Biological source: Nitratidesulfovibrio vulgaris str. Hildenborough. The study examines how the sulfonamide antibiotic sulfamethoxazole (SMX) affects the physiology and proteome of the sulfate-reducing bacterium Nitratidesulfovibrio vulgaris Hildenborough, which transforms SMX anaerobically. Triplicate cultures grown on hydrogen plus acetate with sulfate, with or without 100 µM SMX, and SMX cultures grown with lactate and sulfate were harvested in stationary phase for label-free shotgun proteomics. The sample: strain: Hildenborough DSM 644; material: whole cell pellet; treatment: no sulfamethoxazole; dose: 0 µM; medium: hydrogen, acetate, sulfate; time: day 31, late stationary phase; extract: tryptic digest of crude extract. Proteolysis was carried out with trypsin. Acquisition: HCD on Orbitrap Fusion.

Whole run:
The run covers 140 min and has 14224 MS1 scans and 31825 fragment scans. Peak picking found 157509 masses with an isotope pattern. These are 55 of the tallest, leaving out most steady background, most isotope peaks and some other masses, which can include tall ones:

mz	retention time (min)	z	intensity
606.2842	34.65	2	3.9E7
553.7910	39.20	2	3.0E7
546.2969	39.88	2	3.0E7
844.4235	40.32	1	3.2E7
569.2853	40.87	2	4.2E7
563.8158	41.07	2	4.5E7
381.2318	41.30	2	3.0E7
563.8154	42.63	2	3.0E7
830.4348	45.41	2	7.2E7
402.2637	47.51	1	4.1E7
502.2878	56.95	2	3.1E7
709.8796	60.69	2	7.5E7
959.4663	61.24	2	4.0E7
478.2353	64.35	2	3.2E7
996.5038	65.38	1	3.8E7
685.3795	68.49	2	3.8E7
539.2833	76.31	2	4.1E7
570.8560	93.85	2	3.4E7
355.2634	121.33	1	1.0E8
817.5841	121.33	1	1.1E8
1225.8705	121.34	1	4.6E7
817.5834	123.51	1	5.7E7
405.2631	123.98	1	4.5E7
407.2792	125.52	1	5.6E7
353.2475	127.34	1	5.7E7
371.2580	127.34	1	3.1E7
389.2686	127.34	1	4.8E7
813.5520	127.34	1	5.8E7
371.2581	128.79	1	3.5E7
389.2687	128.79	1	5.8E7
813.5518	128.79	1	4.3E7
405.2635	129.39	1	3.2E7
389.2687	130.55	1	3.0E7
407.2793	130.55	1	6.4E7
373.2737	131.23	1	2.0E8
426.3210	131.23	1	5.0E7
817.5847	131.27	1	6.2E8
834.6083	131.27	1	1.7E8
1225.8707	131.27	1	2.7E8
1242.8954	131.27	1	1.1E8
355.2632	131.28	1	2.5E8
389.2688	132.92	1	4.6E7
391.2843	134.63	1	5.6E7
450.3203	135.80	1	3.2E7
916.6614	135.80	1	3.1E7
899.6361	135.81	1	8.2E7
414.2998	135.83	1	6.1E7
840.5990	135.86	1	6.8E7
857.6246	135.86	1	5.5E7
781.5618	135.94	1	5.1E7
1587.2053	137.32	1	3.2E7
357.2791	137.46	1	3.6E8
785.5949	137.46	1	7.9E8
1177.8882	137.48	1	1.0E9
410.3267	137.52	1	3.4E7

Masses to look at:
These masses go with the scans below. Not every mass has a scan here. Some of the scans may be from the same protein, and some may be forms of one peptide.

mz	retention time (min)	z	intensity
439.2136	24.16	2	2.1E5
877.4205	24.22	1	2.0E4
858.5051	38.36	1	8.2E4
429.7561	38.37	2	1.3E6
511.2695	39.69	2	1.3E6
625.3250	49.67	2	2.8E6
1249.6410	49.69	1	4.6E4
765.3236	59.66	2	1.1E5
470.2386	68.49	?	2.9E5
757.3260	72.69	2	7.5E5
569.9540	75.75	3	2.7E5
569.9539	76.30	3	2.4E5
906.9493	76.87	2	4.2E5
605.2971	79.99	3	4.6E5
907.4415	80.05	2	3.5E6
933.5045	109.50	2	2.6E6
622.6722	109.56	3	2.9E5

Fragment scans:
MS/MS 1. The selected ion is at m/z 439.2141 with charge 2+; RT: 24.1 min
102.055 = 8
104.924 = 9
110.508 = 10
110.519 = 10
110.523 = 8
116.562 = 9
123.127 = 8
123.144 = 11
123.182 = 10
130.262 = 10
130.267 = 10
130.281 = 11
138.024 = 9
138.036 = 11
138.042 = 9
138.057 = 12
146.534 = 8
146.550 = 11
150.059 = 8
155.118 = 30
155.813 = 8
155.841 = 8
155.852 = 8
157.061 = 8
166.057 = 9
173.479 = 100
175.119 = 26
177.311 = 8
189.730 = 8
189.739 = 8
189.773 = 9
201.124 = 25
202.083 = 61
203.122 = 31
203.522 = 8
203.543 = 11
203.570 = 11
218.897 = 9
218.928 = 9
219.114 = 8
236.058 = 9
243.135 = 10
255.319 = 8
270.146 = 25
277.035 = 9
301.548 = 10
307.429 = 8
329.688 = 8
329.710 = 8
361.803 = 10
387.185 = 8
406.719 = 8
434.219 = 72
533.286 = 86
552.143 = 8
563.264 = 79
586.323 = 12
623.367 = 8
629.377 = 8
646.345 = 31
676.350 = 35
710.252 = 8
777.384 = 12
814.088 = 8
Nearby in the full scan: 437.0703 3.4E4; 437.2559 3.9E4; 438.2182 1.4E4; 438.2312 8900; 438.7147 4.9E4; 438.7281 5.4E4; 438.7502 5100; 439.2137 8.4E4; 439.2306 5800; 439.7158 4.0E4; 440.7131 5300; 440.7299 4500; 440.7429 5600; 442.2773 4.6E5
Candidates:
- SNIEGMAR - 95%
Peak labels:
| m/z | ion |
|---|---|
| 563.264 | y(5) |
| 434.219 | y(4) |
| 202.083 | b(2) |
| 676.350 | y(6) |
| 175.119 | y(1) |
| 387.185 | y(7)-NH3(2+) |
| 102.055 | immonium E |

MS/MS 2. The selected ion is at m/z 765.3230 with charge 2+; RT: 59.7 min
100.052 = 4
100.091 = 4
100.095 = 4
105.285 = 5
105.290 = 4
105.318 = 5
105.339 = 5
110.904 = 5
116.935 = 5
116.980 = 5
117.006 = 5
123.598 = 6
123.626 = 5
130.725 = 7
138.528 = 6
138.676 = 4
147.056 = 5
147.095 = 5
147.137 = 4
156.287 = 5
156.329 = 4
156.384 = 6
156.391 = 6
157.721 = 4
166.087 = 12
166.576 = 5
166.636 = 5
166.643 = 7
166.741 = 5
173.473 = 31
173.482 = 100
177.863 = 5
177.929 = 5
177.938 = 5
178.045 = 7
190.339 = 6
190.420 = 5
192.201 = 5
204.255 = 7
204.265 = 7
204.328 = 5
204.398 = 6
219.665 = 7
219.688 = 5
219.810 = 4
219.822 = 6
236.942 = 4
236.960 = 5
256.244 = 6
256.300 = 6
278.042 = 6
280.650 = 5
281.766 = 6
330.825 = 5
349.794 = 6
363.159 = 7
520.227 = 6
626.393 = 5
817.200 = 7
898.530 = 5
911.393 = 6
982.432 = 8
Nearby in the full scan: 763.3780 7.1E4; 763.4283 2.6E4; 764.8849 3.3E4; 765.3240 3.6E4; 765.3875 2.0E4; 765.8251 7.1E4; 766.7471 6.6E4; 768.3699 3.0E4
Candidates:
- VM(+15.99)DWAMQNEDFK - 55%
Peak labels:
| m/z | ion |
|---|---|
| 982.432 | y(8) |
| 911.393 | y(7) |

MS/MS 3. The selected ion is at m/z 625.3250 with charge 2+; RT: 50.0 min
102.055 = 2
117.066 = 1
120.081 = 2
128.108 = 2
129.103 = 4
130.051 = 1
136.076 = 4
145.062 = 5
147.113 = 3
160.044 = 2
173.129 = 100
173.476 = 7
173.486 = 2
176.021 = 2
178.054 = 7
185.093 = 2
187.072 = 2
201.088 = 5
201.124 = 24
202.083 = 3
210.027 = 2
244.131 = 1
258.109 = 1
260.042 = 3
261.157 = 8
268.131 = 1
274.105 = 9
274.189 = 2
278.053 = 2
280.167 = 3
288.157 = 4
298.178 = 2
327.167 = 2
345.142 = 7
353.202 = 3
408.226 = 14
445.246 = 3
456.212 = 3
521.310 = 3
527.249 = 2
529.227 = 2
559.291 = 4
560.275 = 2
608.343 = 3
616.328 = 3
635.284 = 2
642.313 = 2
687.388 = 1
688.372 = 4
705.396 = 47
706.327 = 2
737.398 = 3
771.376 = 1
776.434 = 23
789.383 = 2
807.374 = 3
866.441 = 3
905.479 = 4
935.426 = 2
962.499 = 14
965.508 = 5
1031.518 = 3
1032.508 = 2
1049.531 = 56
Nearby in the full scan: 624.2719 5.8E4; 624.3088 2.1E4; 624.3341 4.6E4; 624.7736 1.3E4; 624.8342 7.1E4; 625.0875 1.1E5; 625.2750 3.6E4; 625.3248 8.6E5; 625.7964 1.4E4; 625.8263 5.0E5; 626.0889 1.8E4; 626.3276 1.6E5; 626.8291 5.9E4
Candidates:
- SISGEAPSIFNK - 99%
Peak labels:
| m/z | ion |
|---|---|
| 173.129 | a(2) |
| 1049.531 | y(10) |
| 705.396 | y(6) |
| 201.124 | b(2) |
| 776.434 | y(7) |
| 408.226 | y(3) |
| 962.499 | y(9) |
| 274.105 | int SGE |
| 261.157 | y(2) |
| 345.142 | int SGEA |
| 145.062 | int SG |
| 201.088 | int EA |
| 688.372 | y(6)-NH3 |
| 288.157 | b(3) |
| 905.479 | y(8) |
| 129.103 | y(1)-H2O |
| 559.291 | int PSIFN |
| 147.113 | y(1) |
| 1031.518 | y(10)-H2O |
| 616.328 | prec-H2O(2+) |
| 521.310 | y(4) |
| 608.343 | y(5) |
| 445.246 | int PSIF |
| 280.167 | int PSI-H2O |
| 353.202 | y(6)(2+) |
| 456.212 | b(5)-H2O |
| 642.313 | b(7) |
| 102.055 | immonium E |
| 298.178 | int PSI |
| 120.081 | immonium F |
| 1032.508 | y(10)-NH3 |
| 327.167 | b(4)-H2O |
| 527.249 | b(6)-H2O |
| 185.093 | int PS |
| 187.072 | int GE |
| 258.109 | int GEA |
| 117.066 | int SG-CO |
| 687.388 | y(6)-H2O |
| 244.131 | y(2)-NH3 |

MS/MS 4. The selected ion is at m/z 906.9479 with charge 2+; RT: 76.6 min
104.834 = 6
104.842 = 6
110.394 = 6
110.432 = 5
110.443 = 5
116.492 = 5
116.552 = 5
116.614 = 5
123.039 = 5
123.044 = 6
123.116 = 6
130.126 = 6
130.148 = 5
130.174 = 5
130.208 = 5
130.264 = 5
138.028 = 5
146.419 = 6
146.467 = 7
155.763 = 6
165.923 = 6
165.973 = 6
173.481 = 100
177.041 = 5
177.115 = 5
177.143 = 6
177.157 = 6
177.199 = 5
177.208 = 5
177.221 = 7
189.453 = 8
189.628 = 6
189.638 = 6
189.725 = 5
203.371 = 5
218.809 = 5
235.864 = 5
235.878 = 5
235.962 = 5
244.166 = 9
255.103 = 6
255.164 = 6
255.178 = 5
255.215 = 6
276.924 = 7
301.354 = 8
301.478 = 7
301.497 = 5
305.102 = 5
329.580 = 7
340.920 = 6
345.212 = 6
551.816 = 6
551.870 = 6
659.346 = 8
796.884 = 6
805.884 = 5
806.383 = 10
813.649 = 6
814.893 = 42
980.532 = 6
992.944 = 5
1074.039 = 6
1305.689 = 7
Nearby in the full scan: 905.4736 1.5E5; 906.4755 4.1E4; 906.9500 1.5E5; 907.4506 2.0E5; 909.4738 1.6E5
Candidates:
- ALPGNGPVEGFDWGATPK - 60%
Peak labels:
| m/z | ion |
|---|---|
| 814.893 | y(16)(2+) |
| 806.383 | y(16)-NH3(2+) |
| 244.166 | y(2) |
| 659.346 | y(6) |
| 345.212 | y(3) |
| 805.884 | y(16)-H2O(2+) |

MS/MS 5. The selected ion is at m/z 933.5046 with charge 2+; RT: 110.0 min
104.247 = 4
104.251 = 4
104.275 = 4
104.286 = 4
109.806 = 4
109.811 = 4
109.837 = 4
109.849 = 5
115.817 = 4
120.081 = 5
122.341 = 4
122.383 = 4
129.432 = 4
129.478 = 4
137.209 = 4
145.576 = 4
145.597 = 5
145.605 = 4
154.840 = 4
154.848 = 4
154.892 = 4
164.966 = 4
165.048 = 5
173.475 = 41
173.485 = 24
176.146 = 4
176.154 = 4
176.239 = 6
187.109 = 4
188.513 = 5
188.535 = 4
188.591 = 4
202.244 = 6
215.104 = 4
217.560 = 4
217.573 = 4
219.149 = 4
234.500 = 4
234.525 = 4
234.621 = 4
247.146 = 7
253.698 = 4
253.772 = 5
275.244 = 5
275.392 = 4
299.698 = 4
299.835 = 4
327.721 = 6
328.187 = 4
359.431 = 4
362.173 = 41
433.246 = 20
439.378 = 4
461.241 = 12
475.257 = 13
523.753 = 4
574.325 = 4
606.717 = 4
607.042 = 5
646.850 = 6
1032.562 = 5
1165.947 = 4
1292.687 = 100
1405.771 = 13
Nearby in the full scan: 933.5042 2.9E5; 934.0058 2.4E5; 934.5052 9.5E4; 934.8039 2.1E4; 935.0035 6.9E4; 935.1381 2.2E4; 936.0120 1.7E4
Candidates:
- FVDVLPYLNTSESLLR - 90%
Peak labels:
| m/z | ion |
|---|---|
| 1292.687 | y(11) |
| 362.173 | b(3) |
| 433.246 | a(4) |
| 1405.771 | y(12) |
| 461.241 | b(4) |
| 247.146 | b(2) |
| 646.850 | y(11)(2+) |
| 120.081 | immonium F |
| 1032.562 | y(9) |
| 574.325 | b(5) |
| 219.149 | a(2) |
| 328.187 | int DVL |

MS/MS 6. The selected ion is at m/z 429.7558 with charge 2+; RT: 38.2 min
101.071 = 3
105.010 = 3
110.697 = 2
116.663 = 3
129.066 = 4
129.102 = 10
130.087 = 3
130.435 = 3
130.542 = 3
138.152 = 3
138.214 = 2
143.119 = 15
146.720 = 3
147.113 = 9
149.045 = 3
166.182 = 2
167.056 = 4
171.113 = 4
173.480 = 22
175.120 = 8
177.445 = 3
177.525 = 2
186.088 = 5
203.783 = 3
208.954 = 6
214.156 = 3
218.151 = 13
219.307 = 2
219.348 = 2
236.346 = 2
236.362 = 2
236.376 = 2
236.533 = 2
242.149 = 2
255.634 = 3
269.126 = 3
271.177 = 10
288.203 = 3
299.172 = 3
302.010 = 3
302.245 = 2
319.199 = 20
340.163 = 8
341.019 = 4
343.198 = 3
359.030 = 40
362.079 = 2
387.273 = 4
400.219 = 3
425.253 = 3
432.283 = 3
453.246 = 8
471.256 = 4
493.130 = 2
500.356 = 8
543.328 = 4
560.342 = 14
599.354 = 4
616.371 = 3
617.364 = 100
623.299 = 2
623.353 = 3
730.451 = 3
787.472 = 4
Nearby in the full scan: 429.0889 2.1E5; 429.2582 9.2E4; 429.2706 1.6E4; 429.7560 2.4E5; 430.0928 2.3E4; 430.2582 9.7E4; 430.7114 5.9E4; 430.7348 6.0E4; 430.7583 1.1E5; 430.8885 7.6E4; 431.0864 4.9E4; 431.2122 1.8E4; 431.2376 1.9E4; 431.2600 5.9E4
Candidates:
- AGIGGALTAK - 99%
Peak labels:
| m/z | ion |
|---|---|
| 617.364 | y(7) |
| 319.199 | y(3) |
| 143.119 | int GI-CO |
| 560.342 | y(6) |
| 218.151 | y(2) |
| 271.177 | a(4) |
| 129.102 | y(1)-H2O |
| 147.113 | y(1) |
| 186.088 | int GGA |
| 599.354 | y(7)-H2O |
| 171.113 | int GI |
| 129.066 | b(2) |
| 787.472 | y(9) |
| 432.283 | y(4) |
| 623.353 | b(8)-H2O |
| 730.451 | y(8) |
| 214.156 | a(3) |
| 101.071 | a(2) |
| 299.172 | b(4) |
| 130.087 | y(1)-NH3 |
| 343.198 | int GALT |
| 242.149 | b(3) |

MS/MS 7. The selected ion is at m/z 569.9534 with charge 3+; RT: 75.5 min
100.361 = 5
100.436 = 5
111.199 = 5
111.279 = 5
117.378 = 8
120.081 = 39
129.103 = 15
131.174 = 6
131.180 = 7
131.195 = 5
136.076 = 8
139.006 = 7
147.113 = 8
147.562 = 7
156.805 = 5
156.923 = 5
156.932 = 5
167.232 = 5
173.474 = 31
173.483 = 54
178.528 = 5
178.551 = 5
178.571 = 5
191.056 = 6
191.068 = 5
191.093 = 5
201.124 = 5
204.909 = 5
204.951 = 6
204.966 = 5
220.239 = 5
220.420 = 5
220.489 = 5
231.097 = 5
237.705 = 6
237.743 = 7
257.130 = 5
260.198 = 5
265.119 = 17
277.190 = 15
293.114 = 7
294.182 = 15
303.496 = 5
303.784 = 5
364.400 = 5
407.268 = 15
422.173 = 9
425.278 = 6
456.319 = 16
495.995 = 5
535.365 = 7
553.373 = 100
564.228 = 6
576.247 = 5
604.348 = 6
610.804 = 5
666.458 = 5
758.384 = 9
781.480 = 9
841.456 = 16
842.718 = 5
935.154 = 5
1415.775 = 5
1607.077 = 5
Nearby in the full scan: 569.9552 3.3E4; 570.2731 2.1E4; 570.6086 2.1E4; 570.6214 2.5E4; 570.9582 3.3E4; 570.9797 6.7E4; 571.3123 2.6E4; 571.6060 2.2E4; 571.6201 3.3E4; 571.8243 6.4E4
Candidates:
- EYFATEDADIPPVLK - 99%
Peak labels:
| m/z | ion |
|---|---|
| 553.373 | y(5) |
| 120.081 | immonium F |
| 265.119 | a(2) |
| 456.319 | y(4) |
| 294.182 | int PPV |
| 129.103 | y(1)-H2O |
| 277.190 | y(5)(2+) |
| 407.268 | int IPPV |
| 781.480 | y(7) |
| 422.173 | b(3)-H2O |
| 147.113 | y(1) |
| 136.076 | immonium Y |
| 293.114 | b(2) |
| 260.198 | y(2) |
| 666.458 | y(6) |

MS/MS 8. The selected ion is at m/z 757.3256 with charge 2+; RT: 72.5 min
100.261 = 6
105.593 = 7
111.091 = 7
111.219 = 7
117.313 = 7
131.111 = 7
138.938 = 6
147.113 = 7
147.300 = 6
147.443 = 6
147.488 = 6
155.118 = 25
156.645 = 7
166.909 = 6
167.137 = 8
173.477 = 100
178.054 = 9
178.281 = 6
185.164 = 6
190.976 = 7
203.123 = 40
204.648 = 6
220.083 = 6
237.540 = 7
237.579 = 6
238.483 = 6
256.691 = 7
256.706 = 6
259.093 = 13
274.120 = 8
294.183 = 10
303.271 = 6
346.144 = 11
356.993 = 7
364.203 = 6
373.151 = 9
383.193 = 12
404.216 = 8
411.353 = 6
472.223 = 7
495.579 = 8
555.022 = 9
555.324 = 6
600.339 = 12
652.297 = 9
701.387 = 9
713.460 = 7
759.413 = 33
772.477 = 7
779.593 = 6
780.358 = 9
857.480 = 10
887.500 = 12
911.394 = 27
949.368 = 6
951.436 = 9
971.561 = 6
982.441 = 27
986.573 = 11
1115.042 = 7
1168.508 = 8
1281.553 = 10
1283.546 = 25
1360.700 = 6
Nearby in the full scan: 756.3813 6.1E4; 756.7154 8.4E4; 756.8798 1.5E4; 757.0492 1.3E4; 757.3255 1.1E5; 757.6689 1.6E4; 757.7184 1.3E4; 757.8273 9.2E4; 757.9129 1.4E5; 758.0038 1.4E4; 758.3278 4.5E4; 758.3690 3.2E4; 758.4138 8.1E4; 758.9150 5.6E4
Candidates:
- VMDWAMQNEDFK - 99%
Peak labels:
| m/z | ion |
|---|---|
| 203.123 | a(2) |
| 982.441 | y(8) |
| 911.394 | y(7) |
| 1283.546 | y(10) |
| 346.144 | b(3) |
| 294.183 | y(2) |
| 373.151 | int DWA |
| 780.358 | y(6) |
| 652.297 | y(5) |
| 1168.508 | y(9) |
| 147.113 | y(1) |

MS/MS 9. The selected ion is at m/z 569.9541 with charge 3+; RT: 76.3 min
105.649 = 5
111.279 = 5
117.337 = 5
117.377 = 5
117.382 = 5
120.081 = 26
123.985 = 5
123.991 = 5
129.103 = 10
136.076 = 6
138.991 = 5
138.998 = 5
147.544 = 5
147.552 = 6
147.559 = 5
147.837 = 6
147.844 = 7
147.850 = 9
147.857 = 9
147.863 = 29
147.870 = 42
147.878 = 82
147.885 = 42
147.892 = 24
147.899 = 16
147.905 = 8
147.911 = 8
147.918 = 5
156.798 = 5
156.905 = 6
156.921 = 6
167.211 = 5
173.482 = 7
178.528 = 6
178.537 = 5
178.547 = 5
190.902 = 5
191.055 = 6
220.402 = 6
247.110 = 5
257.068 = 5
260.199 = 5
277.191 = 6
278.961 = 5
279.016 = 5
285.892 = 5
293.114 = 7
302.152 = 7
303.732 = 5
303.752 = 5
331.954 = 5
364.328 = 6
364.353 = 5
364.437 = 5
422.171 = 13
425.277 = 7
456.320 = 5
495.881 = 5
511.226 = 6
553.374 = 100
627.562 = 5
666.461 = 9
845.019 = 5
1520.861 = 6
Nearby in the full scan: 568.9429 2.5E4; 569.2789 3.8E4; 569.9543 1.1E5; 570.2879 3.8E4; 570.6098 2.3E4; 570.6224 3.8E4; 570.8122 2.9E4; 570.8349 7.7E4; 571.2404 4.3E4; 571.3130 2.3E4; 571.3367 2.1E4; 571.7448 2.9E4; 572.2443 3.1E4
Same precursor as scan 7. Shared peaks include scan 7's b(2), y(2), y(4), y(5), y(5)(2+) and y(6).
Candidates:
- EYFATEDADIPPVLK - 90%
Peak labels:
| m/z | ion |
|---|---|
| 553.374 | y(5) |
| 120.081 | immonium F |
| 422.171 | b(3)-H2O |
| 129.103 | y(1)-H2O |
| 666.461 | y(6) |
| 293.114 | b(2) |
| 511.226 | b(4) |
| 277.191 | y(5)(2+) |
| 136.076 | immonium Y |
| 456.320 | y(4) |
| 260.199 | y(2) |

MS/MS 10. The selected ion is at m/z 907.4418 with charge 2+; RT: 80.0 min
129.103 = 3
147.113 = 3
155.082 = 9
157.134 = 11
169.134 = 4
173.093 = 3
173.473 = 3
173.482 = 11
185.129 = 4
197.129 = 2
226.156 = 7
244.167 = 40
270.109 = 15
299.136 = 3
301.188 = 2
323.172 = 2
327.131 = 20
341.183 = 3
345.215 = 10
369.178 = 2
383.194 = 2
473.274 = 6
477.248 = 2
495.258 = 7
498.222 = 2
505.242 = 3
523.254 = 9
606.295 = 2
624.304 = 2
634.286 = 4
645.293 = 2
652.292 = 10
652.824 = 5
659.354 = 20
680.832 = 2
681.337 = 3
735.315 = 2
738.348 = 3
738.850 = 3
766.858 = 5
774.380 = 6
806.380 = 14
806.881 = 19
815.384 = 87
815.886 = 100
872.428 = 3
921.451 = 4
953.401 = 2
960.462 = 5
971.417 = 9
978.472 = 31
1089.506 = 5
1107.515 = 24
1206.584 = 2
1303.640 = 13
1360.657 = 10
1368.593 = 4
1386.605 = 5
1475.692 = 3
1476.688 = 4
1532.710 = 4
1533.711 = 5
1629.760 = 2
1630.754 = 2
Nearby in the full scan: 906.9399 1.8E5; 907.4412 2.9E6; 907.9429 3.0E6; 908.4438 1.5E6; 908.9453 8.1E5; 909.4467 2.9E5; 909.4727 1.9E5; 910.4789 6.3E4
Candidates:
- ALPGN(+0.98)GPVEGFDWGATPK - 99%
Peak labels:
| m/z | ion |
|---|---|
| 815.886 | y(16)(2+) isotope |
| 815.384 | y(16)(2+) |
| 244.167 | y(2) |
| 978.472 | y(9) |
| 1107.515 | y(10) |
| 327.131 | int PGN(+0.98)G |
| 659.354 | y(6) |
| 806.881 | y(16)-H2O(2+) isotope |
| 270.109 | int PGN(+0.98) |
| 806.380 | y(16)-H2O(2+) |
| 1303.640 | y(12) |
| 157.134 | a(2) |
| 1360.657 | y(13) |
| 345.215 | y(3) |
| 523.254 | int PGN(+0.98)GPV |
| 155.082 | int PG |
| 226.156 | y(2)-H2O |
| 473.274 | y(5) |
| 774.380 | y(7) |
| 766.858 | y(15)(2+) |
| 1533.711 | y(15) isotope |
| 1089.506 | y(10)-H2O |
| 960.462 | y(9)-H2O |
| 1532.710 | y(15) |
| 169.134 | int PV-CO |
| 185.129 | b(2) |
| 1476.688 | y(14) isotope |
| 921.451 | y(8) |
| 738.850 | y(14)(2+) isotope |
| 147.113 | y(1) |
| 1475.692 | y(14) |
| 738.348 | y(14)(2+) |
| 173.093 | int AT |
| 681.337 | y(13)(2+) isotope |
| 129.103 | y(1)-H2O |
| 1630.754 | y(16) isotope |
| 197.129 | int PV |
| 383.194 | int LPGN(+0.98) |
| 680.832 | y(13)(2+) |
| 369.178 | int N(+0.98)GPV |
| 1206.584 | y(11) |
| 645.293 | int PVEGFD |
| 1629.760 | y(16) |

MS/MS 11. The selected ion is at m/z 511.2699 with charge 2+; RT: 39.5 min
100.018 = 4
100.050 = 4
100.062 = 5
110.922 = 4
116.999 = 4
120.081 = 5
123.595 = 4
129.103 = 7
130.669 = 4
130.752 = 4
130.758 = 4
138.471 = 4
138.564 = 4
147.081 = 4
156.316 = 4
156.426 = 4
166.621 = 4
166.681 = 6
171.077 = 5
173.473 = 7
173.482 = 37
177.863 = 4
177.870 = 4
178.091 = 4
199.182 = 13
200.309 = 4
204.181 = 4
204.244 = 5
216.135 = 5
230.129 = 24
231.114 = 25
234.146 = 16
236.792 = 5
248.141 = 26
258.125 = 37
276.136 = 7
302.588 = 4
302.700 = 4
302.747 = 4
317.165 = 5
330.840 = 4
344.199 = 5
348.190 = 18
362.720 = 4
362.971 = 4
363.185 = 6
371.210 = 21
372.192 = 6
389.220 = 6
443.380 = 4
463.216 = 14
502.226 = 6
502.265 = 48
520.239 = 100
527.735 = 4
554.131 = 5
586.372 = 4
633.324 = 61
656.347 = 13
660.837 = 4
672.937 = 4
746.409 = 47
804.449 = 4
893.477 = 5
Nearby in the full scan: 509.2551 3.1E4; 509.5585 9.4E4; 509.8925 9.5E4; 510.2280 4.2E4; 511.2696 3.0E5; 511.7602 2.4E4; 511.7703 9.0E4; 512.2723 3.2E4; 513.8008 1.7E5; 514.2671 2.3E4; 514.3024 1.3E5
Candidates:
- QFIIGDNSK - 99%
Peak labels:
| m/z | ion |
|---|---|
| 520.239 | y(5) |
| 633.324 | y(6) |
| 502.265 | prec-H2O(2+) |
| 746.409 | y(7) |
| 258.125 | b(2)-H2O |
| 248.141 | a(2) |
| 371.210 | b(3)-H2O |
| 348.190 | y(3) |
| 234.146 | y(2) |
| 463.216 | y(4) |
| 656.347 | b(6)-H2O |
| 276.136 | b(2) |
| 129.103 | y(1)-H2O |
| 389.220 | b(3) |
| 502.226 | y(5)-H2O |
| 372.192 | b(3)-NH3 |
| 317.165 | y(6)(2+) |
| 893.477 | y(8) |
| 216.135 | y(2)-H2O |
| 120.081 | immonium F |

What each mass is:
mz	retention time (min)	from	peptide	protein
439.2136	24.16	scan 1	SNIEGMAR	putA
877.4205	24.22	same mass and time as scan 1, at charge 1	SNIEGMAR	putA
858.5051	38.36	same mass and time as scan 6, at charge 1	AGIGGALTAK	putA
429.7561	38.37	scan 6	AGIGGALTAK	putA
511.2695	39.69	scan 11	QFIIGDNSK	putA
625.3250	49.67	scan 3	SISGEAPSIFNK	putA
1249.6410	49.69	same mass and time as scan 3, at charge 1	SISGEAPSIFNK	putA
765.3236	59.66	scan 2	VM(+15.99)DWAMQNEDFK (uncertain)	putA, if the peptide is right
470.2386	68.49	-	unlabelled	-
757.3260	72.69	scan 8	VMDWAMQNEDFK	putA
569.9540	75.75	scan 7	EYFATEDADIPPVLK	putA
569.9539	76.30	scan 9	EYFATEDADIPPVLK	putA
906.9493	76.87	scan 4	ALPGNGPVEGFDWGATPK (uncertain)	putA, if the peptide is right
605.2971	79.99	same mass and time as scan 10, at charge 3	ALPGN(+0.98)GPVEGFDWGATPK	putA
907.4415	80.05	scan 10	ALPGN(+0.98)GPVEGFDWGATPK	putA
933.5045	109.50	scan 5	FVDVLPYLNTSESLLR	putA
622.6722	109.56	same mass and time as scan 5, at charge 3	FVDVLPYLNTSESLLR	putA

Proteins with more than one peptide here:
- Scans 1, 3, 5, 6, 7, 8, 9, 10 and 11: 8 peptides of L-glutamate gamma-semialdehyde dehydrogenase (putA, Q725V6). These scans cover residues 20-31, 38-49, 55-70, 74-88, 94-103, 111-127 and 181-198 of its 1006 residues. Scans 2 and 4 may belong here too.